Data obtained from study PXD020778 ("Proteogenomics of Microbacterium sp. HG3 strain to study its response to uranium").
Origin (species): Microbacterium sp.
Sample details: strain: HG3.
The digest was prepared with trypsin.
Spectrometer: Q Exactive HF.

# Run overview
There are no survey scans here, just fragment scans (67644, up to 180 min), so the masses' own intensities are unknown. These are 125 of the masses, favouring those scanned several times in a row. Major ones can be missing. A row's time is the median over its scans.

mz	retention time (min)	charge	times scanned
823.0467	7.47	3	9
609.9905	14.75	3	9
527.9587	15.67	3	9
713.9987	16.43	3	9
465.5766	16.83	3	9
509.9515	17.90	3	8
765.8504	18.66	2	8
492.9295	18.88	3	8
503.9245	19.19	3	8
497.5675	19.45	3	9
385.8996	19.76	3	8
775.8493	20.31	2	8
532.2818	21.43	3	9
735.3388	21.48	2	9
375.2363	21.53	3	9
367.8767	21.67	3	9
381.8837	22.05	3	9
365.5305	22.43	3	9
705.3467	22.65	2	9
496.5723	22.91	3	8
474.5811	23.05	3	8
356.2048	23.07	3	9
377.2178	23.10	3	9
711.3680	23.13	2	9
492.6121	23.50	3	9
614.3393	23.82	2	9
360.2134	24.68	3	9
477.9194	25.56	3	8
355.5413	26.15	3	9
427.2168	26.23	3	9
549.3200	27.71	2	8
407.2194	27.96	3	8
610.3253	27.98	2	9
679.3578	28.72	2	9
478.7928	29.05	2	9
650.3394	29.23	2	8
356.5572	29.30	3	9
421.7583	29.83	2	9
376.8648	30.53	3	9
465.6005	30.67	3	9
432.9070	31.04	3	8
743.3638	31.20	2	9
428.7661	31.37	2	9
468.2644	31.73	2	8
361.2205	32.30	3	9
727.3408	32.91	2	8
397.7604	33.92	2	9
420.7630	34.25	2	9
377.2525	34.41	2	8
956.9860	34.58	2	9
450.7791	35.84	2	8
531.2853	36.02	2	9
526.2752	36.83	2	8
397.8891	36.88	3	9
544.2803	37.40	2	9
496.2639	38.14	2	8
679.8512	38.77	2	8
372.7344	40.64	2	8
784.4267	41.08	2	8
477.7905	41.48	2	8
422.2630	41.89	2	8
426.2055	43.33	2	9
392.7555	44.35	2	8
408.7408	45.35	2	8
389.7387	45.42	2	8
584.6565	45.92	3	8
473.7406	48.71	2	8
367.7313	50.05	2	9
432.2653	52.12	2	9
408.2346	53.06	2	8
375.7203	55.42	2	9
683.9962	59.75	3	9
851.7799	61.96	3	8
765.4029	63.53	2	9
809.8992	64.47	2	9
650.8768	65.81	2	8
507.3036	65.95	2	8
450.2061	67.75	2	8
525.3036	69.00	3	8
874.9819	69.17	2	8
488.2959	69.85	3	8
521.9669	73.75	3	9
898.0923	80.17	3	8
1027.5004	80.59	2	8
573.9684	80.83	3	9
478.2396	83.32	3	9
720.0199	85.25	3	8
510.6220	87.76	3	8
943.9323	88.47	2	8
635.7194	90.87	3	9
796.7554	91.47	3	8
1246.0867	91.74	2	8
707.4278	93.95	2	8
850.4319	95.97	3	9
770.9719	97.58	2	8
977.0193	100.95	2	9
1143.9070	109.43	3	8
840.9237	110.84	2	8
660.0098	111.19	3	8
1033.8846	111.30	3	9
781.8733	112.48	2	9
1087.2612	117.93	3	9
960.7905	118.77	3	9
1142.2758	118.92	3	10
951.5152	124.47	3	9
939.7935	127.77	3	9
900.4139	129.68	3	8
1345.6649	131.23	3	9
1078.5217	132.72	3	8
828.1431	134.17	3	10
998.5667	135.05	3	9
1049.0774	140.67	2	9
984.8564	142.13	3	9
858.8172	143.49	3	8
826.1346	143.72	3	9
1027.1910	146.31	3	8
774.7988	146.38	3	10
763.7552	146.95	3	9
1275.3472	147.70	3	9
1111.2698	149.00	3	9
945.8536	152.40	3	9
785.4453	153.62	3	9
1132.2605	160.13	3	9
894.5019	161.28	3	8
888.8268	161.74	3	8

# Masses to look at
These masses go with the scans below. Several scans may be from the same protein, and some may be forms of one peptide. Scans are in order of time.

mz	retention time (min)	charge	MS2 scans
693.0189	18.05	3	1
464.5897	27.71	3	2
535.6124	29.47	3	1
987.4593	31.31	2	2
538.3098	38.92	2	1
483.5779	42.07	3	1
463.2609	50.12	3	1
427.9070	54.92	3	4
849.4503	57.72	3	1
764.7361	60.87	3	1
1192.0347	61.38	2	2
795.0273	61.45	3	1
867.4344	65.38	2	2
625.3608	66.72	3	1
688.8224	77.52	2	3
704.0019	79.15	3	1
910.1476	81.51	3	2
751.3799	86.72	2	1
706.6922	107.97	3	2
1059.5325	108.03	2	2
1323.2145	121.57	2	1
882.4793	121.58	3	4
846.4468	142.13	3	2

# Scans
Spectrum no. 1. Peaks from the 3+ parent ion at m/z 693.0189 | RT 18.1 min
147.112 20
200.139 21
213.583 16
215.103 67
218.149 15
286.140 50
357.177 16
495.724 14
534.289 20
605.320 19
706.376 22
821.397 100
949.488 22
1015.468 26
Peak assignments:
- y1, 147.112
- y2-18, 200.139
- b2, 215.103
- y2, 218.149
- b3, 286.140
- b4, 357.177
- y5, 534.289
- y6, 605.320
- y7, 706.376
- y8, 821.397
- y9, 949.488
- b10, 1015.468
Candidates: {"VDAAKQEASDLKDTATSQAK": "99%"}

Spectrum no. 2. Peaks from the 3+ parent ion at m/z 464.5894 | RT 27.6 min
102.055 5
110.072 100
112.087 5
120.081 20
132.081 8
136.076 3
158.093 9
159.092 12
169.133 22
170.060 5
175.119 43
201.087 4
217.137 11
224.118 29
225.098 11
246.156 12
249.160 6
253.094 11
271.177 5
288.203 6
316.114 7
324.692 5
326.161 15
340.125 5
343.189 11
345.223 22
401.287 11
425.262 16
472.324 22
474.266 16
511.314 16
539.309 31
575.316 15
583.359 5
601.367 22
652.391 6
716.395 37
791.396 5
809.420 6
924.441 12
Peak assignments:
- imm E, 102.055
- imm H, 110.072
- imm R-17, 112.087
- y1-17, 158.093
- imm W, 159.092
- y1, 175.119
- int(EA), 201.087
- int(HD-28), 225.098
- int(HD), 253.094
- y2-17, 271.177
- y2, 288.203
- int(DEA), 316.114
- b2-17, 326.161
- b2, 343.189
- y3, 401.287
- y4, 472.324
- a4, 511.314
- b4, 539.309
- y5-18, 583.359
- y5, 601.367
- y6, 716.395
- b6, 791.396
Candidates: {"WRPVHDEALLR": "99%"}
Likely interfering peptide: LMSHDSFTEVAR (3+), giving y2 246.156, y3 345.223, y4 474.266, y5 575.316, y7 809.420, y8 924.441

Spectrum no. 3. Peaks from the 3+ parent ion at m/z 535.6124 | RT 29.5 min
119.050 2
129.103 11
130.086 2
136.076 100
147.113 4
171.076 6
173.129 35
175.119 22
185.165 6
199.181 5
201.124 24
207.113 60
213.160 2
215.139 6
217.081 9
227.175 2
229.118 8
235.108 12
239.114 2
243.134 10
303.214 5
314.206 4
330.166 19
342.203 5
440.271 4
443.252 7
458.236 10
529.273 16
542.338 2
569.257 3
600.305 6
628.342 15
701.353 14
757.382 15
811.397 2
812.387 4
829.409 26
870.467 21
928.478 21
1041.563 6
Peak assignments:
- imm Y, 136.076
- y1, 175.119
- int(LV-28), 185.165
- int(LL-28), 199.181
- a2, 207.113
- int(LV), 213.160
- int(TD), 217.081
- int(LL), 227.175
- int(DL), 229.118
- b2, 235.108
- y2, 303.214
- int(TDL), 330.166
- int(DLL), 342.203
- y3, 440.271
- y4, 600.305
- y5, 701.353
- y6-18, 811.397
- y6-17, 812.387
- y6, 829.409
- y7, 928.478
- y8, 1041.563
Candidates: {"AYTDLLVQTC[+57.0215]HKR": "99%"}
From: Malate synthase A (aceB, A0ACD4B455, Microbacterium maritypicum)
Likely interfering peptide: TVIEVAGPER (2+), giving b2 201.124, b3 314.206, b4 443.252, y4 458.236, y5 529.273, y6 628.342, y7 757.382, y8 870.467

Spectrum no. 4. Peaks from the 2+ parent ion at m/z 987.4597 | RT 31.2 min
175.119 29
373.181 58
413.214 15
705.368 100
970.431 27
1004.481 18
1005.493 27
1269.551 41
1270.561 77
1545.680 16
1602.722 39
Peak assignments:
- y1, 175.119
- b3, 373.181
- y4-17, 413.214
- y7, 705.368
- b8, 970.431
- y10, 1004.481
- b11, 1269.551
Candidates: {"SERPHSFEPSDFGAPTGR": "60%", "another sequence or form": "40%"}

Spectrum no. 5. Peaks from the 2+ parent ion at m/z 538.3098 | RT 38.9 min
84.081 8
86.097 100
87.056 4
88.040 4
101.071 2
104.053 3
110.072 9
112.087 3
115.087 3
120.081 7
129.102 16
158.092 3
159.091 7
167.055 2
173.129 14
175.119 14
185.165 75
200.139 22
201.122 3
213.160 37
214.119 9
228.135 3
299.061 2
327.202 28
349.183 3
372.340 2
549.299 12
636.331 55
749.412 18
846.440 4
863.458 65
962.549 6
Peak assignments:
- imm L/I, 86.097
- imm N, 87.056
- imm R-17, 112.087
- y1-17, 158.092
- int(IS-28), 173.129
- y1, 175.119
- a2, 185.165
- int(NI-28), 200.139
- int(IS), 201.122
- b2, 213.160
- int(VN), 214.119
- int(NI), 228.135
- b3, 327.202
- y3, 349.183
- y5, 549.299
- y6, 636.331
- y7, 749.412
- y8, 863.458
Candidates: {"IVNISSISSR": "99%"}
From: SDR family oxidoreductase (NMQ05_00885, A0ACD4B747, Microbacterium maritypicum)

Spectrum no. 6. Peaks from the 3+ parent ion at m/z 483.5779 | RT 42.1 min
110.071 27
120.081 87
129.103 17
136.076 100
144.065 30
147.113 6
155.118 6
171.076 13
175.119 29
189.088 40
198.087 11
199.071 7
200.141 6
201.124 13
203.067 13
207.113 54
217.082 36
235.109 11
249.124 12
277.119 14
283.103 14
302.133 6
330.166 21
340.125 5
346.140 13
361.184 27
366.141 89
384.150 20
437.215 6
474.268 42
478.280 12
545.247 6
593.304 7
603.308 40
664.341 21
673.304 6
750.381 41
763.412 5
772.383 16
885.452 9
Against scan 3, this peptide measures about 156.10 Da lighter. Shared peaks include scan 3's b2. Moved by the same mass: scan 3's y2 to 147.113 (y1 here), y5 to 545.247 (y4 here), y6 to 673.304 (y5 here), y7 to 772.383 (y6 here), y8 to 885.452 (y7 here).
Peak assignments:
- imm H, 110.071
- y1-18, 129.103
- imm Y, 136.076
- y1, 147.113
- a2, 207.113
- b2, 235.109
- int(TDL), 330.166
- y4, 545.247
- y5, 673.304
- y6, 772.383
- y7, 885.452
Candidates: {"AYTDLLVQTC[+57.0215]HK": "99%"}
From: Malate synthase A (aceB, A0ACD4B455, Microbacterium maritypicum)

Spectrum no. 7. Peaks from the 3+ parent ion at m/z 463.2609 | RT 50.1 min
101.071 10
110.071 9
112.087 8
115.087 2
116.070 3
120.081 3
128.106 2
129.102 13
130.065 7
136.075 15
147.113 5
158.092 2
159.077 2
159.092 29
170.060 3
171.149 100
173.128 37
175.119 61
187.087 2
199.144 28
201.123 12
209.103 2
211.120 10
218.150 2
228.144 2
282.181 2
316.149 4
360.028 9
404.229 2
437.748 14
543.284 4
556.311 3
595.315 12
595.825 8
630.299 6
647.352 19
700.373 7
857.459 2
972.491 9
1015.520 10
Peak assignments:
- imm R-17, 112.087
- imm F, 120.081
- y1-17, 158.092
- a2, 171.149
- int(VT-28), 173.128
- y1, 175.119
- b2, 199.144
- int(VT), 201.123
- int(AR), 228.144
- b3-18, 282.181
- int(TVD), 316.149
- y7^2, 437.748
- y10^2, 595.315
- y5, 647.352
- y7-17, 857.459
- y8-17, 972.491
Candidates: {"VVTVDARPLFDR": "90%"}
From: Agmatine deiminase family protein (NMQ05_15235, A0ACD4B4V3, Microbacterium maritypicum)

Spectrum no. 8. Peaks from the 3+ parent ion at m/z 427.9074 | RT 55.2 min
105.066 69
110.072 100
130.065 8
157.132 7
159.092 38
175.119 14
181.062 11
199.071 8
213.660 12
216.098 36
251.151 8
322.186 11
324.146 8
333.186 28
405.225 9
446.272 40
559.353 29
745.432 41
Peak assignments:
- imm H, 110.072
- imm W, 159.092
- y1, 175.119
- b2-17, 199.071
- b2, 216.098
- int(LH), 251.151
- int(ALH), 322.186
- int(HW), 324.146
- y3, 333.186
- y4, 446.272
- y5, 559.353
- y6, 745.432
Candidates: {"SQALHWLIGTR": "99%"}

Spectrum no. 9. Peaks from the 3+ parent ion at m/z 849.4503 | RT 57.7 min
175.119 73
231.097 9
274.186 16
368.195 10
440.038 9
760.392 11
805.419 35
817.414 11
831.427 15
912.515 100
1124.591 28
Peak assignments:
- y1, 175.119
- b3-17, 368.195
- y7, 760.392
- y15^2, 817.414
- b8, 912.515
- b10, 1124.591
Candidates: {"VREIVSIDPDVASFTRPSATTQR as its M+1 isotope": "60%", "another sequence or form": "40%"}

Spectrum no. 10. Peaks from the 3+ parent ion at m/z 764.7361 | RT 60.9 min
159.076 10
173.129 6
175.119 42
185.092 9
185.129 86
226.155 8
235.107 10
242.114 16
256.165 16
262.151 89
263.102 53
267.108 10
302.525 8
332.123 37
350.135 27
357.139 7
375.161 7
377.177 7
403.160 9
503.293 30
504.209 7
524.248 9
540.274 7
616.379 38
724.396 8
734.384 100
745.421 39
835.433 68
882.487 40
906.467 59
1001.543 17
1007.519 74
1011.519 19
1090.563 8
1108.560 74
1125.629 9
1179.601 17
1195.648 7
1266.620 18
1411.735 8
Peak assignments:
- y1, 175.119
- b2, 185.129
- b3, 256.165
- y5, 503.293
- b6-18, 540.274
- y6, 616.379
- y7, 745.421
- y8, 882.487
- y9, 1011.519
- y11, 1195.648
Candidates: {"LAASTNPKDAQALEHELGSLAR": "90%"}
Likely interfering peptide: FDSATTATPLFDSR (2+), giving y2 262.151, b2 263.102, b3 350.135, y3 377.177, y4 524.248, y6 734.384, y7 835.433, y8 906.467, y9 1007.519, y10 1108.560, y11 1179.601

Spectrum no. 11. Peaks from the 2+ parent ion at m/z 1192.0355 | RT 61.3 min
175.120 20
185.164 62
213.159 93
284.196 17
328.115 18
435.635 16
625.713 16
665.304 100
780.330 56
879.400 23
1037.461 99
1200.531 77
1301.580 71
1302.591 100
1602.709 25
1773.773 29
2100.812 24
Peak assignments:
- y1, 175.120
- a2, 185.164
- b2, 213.159
- b3, 284.196
- int(PDD), 328.115
- y6, 665.304
- y7, 780.330
- y8, 879.400
- y10, 1037.461
- y11, 1200.531
- y12, 1301.580
- y12 13C, 1302.591
Candidates: {"IVAPDDGNGGWTYGTVDGTC[+57.0215]TAR": "90%"}

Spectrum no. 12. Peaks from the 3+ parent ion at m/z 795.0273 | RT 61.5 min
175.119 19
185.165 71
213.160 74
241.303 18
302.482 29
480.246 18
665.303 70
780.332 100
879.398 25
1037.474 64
The same neutral mass as scan 11, in a different charge state and at about the same time. The peaks in common include scan 11's b2, y1, y6, y7, y8 and y10.
Peak assignments:
- y1, 175.119
- a2, 185.165
- b2, 213.160
- y6, 665.303
- y7, 780.332
- y8, 879.398
- y10, 1037.474
Candidates: {"IVAPDDGNGGWTYGTVDGTC[+57.0215]TAR": "90%"}

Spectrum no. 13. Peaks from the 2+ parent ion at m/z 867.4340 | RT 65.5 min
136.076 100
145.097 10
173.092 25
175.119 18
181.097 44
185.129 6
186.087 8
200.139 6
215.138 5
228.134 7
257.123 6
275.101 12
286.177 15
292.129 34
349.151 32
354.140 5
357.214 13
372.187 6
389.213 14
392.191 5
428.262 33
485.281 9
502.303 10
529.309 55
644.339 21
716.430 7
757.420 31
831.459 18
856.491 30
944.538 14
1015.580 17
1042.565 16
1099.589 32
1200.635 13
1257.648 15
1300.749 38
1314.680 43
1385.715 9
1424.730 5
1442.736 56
Peak assignments:
- imm Y, 136.076
- y1, 175.119
- int(QG), 186.087
- int(QGA), 257.123
- b2-17, 275.101
- b2, 292.129
- b3, 349.151
- y4, 428.262
- y5, 529.309
- y6, 644.339
- y7, 757.420
- y8, 856.491
- y9, 1042.565
- y10, 1099.589
- y11, 1200.635
- y12, 1257.648
- y13, 1314.680
- y14, 1385.715
- y15-18, 1424.730
- y15, 1442.736
Candidates: {"YQGAGGTGWVIDTPGVR": "99%"}

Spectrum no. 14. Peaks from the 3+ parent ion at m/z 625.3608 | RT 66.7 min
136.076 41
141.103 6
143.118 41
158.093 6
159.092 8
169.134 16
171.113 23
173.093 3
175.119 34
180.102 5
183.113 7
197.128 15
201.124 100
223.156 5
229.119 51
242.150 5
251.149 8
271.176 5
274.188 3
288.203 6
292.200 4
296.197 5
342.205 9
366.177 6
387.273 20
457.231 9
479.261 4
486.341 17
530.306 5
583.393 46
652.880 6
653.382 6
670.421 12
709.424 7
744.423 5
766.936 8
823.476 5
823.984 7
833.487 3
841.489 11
Peak assignments:
- int(IG-28), 143.118
- y1-17, 158.093
- int(IG), 171.113
- int(TA), 173.093
- y1, 175.119
- a2, 201.124
- int(LH-28), 223.156
- b2, 229.119
- int(LH), 251.149
- y2, 274.188
- b3, 342.205
- int(DLH), 366.177
- b4, 457.231
- int(LDLH), 479.261
- y5, 530.306
- y12^2, 652.880
- y12^2 13C, 653.382
- y13^2, 709.424
- y14^2, 766.936
- y15^2, 823.476
- y15^2 13C, 823.984
- y8, 841.489
Candidates: {"DLLDLHIGRPITAQGVR": "99%"}
From: Malate synthase A (aceB, A0ACD4B455, Microbacterium maritypicum)

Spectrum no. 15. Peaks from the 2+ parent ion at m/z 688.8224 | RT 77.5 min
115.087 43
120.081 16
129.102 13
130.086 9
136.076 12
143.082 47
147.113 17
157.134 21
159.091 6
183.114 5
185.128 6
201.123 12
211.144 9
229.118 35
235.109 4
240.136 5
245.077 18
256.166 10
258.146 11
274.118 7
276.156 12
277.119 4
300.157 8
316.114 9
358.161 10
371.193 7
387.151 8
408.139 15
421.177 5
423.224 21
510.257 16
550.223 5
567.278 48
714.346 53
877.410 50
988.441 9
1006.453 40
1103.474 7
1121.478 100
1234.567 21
Peak assignments:
- a2, 115.087
- imm F, 120.081
- y1-18, 129.102
- y1-17, 130.086
- imm Y, 136.076
- b2, 143.082
- y1, 147.113
- int(AI-28), 157.134
- int(AI), 185.128
- int(ID-28), 201.123
- int(ID), 229.118
- int(SF), 235.109
- int(DE), 245.077
- b3, 256.166
- y2-18, 258.146
- y2, 276.156
- int(FE), 277.119
- int(AID), 300.157
- int(IDE), 358.161
- b4, 371.193
- int(DEY), 408.139
- y3, 423.224
- y4, 510.257
- y5, 567.278
- y6, 714.346
- y7, 877.410
- y8-18, 988.441
- y8, 1006.453
- y9-18, 1103.474
- y9, 1121.478
- y10, 1234.567
Candidates: {"AAIDEYFGSFEK": "99%"}
From: Superoxide dismutase (NMQ05_07460, A0ACD4B9N3, Microbacterium maritypicum)

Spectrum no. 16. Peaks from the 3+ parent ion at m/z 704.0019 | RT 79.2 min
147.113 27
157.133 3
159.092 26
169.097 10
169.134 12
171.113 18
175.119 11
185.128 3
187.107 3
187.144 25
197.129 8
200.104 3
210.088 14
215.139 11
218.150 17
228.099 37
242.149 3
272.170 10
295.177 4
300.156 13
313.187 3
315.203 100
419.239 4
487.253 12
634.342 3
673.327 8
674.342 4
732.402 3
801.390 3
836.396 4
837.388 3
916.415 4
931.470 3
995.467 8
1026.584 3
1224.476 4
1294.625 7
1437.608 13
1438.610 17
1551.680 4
Peak assignments:
- y1, 147.113
- imm W, 159.092
- int(PA), 169.097
- int(TL-28), 187.144
- int(TL-18), 197.129
- int(TL), 215.139
- y2, 218.150
- b3-18, 228.099
- y3, 315.203
- y5, 487.253
- y6, 673.327
- y7, 836.396
Candidates: {"GSTLTLERWDDYWGDPAK": "90%"}

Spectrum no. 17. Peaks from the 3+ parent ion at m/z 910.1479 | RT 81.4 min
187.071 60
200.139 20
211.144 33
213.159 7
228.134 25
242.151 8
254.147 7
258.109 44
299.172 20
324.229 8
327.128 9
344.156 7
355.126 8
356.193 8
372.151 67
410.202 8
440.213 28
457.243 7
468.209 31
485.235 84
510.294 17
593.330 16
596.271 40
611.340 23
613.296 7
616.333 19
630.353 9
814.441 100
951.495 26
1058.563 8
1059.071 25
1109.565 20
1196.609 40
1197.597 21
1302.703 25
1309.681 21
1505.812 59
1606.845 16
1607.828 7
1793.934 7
Peak assignments:
- b2, 187.071
- int(NL-28), 200.139
- int(PL), 211.144
- int(VI), 213.159
- int(NL), 228.134
- int(LQ), 242.151
- b3, 258.109
- int(ANL), 299.172
- int(PLL), 324.229
- a4, 344.156
- b4-17, 355.126
- int(NLQ), 356.193
- b4, 372.151
- a5, 457.243
- b5-17, 468.209
- b5, 485.235
- int(PLLGE), 510.294
- b6-17, 596.271
- int(PLLGET), 611.340
- b6, 613.296
- y6, 630.353
- y8, 814.441
- y9, 951.495
- y21^2, 1058.563
- y11, 1109.565
- y12, 1196.609
- y13, 1309.681
- y15, 1505.812
- y16, 1606.845
Candidates: {"DAANLQPLLGETPVISSAHPSPLSASR": "99%"}

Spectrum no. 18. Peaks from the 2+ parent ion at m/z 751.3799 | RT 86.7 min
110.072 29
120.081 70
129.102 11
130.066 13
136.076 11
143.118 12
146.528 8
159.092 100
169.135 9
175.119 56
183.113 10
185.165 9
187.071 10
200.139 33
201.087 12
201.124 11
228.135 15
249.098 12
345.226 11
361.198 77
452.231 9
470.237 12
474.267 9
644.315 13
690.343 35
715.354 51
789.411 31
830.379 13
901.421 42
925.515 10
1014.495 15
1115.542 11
Peak assignments:
- imm W, 159.092
- y1, 175.119
- b2-18, 183.113
- int(AD), 187.071
- b2, 201.124
- y2, 361.198
- b4-18, 470.237
- y5, 644.315
- y6, 715.354
- y7, 830.379
- y8, 901.421
- y9, 1014.495
- y10, 1115.542
Candidates: {"LSWTIADAPADWR": "90%"}

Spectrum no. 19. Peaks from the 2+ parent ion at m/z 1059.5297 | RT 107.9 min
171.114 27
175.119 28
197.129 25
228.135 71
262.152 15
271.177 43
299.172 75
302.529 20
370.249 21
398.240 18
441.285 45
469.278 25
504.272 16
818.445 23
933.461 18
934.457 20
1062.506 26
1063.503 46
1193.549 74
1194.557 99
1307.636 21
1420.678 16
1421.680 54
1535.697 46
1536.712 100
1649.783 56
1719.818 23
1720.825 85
Peak assignments:
- b2, 171.114
- y1, 175.119
- b3, 228.135
- y2, 262.152
- a4, 271.177
- b4, 299.172
- a5, 370.249
- b5, 398.240
- a6, 441.285
- b6, 469.278
- y4, 504.272
- y8, 818.445
- y9, 933.461
- y9 13C, 934.457
- y10, 1062.506
- y11, 1193.549
- y11 13C, 1194.557
- y13, 1421.680
- y14, 1536.712
- y15, 1649.783
- y16, 1720.825
Candidates: {"GLGAVAIDDLMEDAATAEISR": "65%", "GLGAVAIDNLMEDAATAEISR as its M+1 isotope": "25%"}
The fragments do not clearly separate these candidates.
From: Malate synthase A (aceB, A0ACD4B455, Microbacterium maritypicum) (or a close relative), if the peptide is right

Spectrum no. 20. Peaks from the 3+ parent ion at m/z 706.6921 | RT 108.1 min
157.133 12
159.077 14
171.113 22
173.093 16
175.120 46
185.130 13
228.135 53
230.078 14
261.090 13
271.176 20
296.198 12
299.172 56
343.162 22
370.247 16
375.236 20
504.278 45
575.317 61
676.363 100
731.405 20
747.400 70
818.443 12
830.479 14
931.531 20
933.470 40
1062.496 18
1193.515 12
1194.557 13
Peak assignments:
- int(AI-28), 157.133
- b2, 171.113
- int(AT), 173.093
- y1, 175.120
- int(AI), 185.130
- b3, 228.135
- int(ME), 261.090
- a4, 271.176
- b4, 299.172
- y3, 375.236
- y4, 504.278
- y5, 575.317
- y6, 676.363
- y7, 747.400
- y8, 818.443
- y9, 933.470
- y10, 1062.496
Candidates: {"GLGAVAIDDLMEDAATAEISR": "50%", "GLGAVAIDNLMEDAATAEISR as its M+1 isotope": "35%"}
The fragments do not clearly separate these candidates.
From: Malate synthase A (aceB, A0ACD4B455, Microbacterium maritypicum) (or a close relative), if the peptide is right

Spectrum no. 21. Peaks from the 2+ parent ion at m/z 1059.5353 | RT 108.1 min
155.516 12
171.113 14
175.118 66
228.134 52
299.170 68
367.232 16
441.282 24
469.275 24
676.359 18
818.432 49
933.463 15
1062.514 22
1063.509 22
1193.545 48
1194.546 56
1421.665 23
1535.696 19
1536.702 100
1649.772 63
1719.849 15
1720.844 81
Peak assignments:
- b2, 171.113
- y1, 175.118
- b3, 228.134
- b4, 299.170
- a6, 441.282
- b6, 469.275
- y6, 676.359
- y8, 818.432
- y9, 933.463
- y10, 1062.514
- y10 13C, 1063.509
- y11, 1193.545
- y11 13C, 1194.546
- y13, 1421.665
- y14, 1536.702
- y15, 1649.772
Candidates: {"GLGAVAIDN[+0.9840]LMEDAATAEISR": "55%", "GLGAVAIDNLMEDAATAEISR as its M+1 isotope": "35%"}
A deamidated peptide is hard to tell from a heavier isotope of the unmodified one.
From: Malate synthase A (aceB, A0ACD4B455, Microbacterium maritypicum)

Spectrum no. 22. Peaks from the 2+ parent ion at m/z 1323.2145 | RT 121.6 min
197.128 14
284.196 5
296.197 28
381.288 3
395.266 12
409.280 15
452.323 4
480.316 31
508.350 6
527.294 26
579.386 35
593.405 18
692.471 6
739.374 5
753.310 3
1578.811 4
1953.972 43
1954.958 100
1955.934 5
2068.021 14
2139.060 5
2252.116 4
Peak assignments:
- b2, 197.128
- int(VLA), 284.196
- b3, 296.197
- b4, 395.266
- int(PVVL), 409.280
- int(PVVLA), 480.316
- b5, 508.350
- y5, 527.294
- b6, 579.386
- int(PVVLAI), 593.405
- b7, 692.471
- y7, 739.374
- y16, 1578.811
- y19, 1953.972
Candidates: {"VPVVLAIPYDVAALEAGEVPDAPSPR": "90%"}

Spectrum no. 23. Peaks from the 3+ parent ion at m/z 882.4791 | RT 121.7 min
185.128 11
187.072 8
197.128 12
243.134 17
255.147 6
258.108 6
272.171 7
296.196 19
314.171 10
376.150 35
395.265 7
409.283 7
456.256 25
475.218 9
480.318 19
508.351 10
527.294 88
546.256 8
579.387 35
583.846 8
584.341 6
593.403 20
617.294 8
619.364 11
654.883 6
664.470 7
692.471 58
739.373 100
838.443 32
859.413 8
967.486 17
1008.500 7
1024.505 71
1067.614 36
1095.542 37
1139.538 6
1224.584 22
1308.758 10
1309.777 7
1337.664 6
Same neutral mass as scan 22, in a different charge state and at about the same time. Recurring here: scan 22's b2, b3, b4, b5, b6, b7, y5 and y7.
Peak assignments:
- int(LA), 185.128
- int(GE), 187.072
- b2, 197.128
- int(LE), 243.134
- y2-17, 255.147
- int(EAG), 258.108
- y2, 272.171
- b3, 296.196
- int(ALE), 314.171
- int(PYD), 376.150
- b4, 395.265
- int(PVVL), 409.283
- y4, 456.256
- int(PYDV), 475.218
- int(PVVLA), 480.318
- b5, 508.351
- y5, 527.294
- int(PYDVA), 546.256
- b6, 579.387
- int(PVVLAI), 593.403
- int(PYDVAA), 617.294
- b7, 692.471
- y7, 739.373
- y8, 838.443
- y9, 967.486
- y10, 1024.505
- b10, 1067.614
- y11, 1095.542
- y12, 1224.584
- b13, 1308.758
- y13, 1337.664
Candidates: {"VPVVLAIPYDVAALEAGEVPDAPSPR": "99%"}

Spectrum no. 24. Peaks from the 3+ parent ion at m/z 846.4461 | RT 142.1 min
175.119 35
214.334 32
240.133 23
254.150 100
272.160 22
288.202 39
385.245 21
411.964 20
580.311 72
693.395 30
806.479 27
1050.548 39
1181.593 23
Peak assignments:
- y1, 175.119
- int(PAA), 240.133
- b3-18, 254.150
- b3, 272.160
- y2, 288.202
- b4, 385.245
- y4, 580.311
- y5, 693.395
- y6, 806.479
- y8, 1050.548
- y9, 1181.593
Candidates: {"ATVLIETLPAAFEMDEILYELR": "90%"}
From: Malate synthase A (aceB, A0ACD4B455, Microbacterium maritypicum)

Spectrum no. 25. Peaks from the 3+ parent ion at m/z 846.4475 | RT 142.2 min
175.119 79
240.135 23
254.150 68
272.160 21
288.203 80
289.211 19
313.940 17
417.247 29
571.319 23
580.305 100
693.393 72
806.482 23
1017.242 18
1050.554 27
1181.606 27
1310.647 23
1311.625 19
Same precursor as scan 24 and at about the same time. Shared peaks include that scan's b3, y1, y2, y4, y5, y6, y8 and y9.
Peak assignments:
- y1, 175.119
- int(PAA), 240.135
- b3-18, 254.150
- b3, 272.160
- y2, 288.203
- y3, 417.247
- y4, 580.305
- y5, 693.393
- y6, 806.482
- y8, 1050.554
- y9, 1181.606
- y10, 1310.647
Candidates: {"ATVLIETLPAAFEMDEILYELR": "90%"}
From: Malate synthase A (aceB, A0ACD4B455, Microbacterium maritypicum)

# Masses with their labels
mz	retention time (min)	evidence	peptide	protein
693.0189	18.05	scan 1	VDAAKQEASDLKDTATSQAK	-
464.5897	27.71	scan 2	WRPVHDEALLR	-
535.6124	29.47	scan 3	AYTDLLVQTC[+57.0215]HKR	aceB
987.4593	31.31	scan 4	SERPHSFEPSDFGAPTGR (uncertain)	-
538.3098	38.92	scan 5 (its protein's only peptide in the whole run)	IVNISSISSR	SDR family oxidoreductase (A0ACD4B747) (rests on one peptide)
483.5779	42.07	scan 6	AYTDLLVQTC[+57.0215]HK	aceB
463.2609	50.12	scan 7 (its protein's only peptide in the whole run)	VVTVDARPLFDR	Agmatine deiminase family protein (A0ACD4B4V3) (rests on one peptide)
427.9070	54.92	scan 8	SQALHWLIGTR	-
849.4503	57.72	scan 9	VREIVSIDPDVASFTRPSATTQR as its M+1 isotope (uncertain)	-
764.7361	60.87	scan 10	LAASTNPKDAQALEHELGSLAR	-
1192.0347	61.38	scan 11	IVAPDDGNGGWTYGTVDGTC[+57.0215]TAR	-
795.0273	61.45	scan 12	IVAPDDGNGGWTYGTVDGTC[+57.0215]TAR	-
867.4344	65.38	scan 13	YQGAGGTGWVIDTPGVR	-
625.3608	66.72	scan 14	DLLDLHIGRPITAQGVR	aceB
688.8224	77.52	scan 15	AAIDEYFGSFEK	Superoxide dismutase (A0ACD4B9N3)
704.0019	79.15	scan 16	GSTLTLERWDDYWGDPAK	-
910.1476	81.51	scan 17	DAANLQPLLGETPVISSAHPSPLSASR	-
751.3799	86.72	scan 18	LSWTIADAPADWR	-
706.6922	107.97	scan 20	GLGAVAIDDLMEDAATAEISR (uncertain)	aceB (or a close relative), if the peptide is right
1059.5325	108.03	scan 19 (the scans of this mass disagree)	GLGAVAIDDLMEDAATAEISR (uncertain)	aceB (or a close relative), if the peptide is right
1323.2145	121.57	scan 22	VPVVLAIPYDVAALEAGEVPDAPSPR	-
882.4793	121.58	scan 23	VPVVLAIPYDVAALEAGEVPDAPSPR	-
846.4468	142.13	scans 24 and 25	ATVLIETLPAAFEMDEILYELR	aceB

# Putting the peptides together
- Scans 3, 6, 14, 21, 24 and 25: 5 peptides of Malate synthase A (aceB, A0ACD4B455, Microbacterium maritypicum). These scans cover residues 263-284, 329-341, 423-439 and 455-475 of its 551 residues. Scans 19 and 20 may belong here too.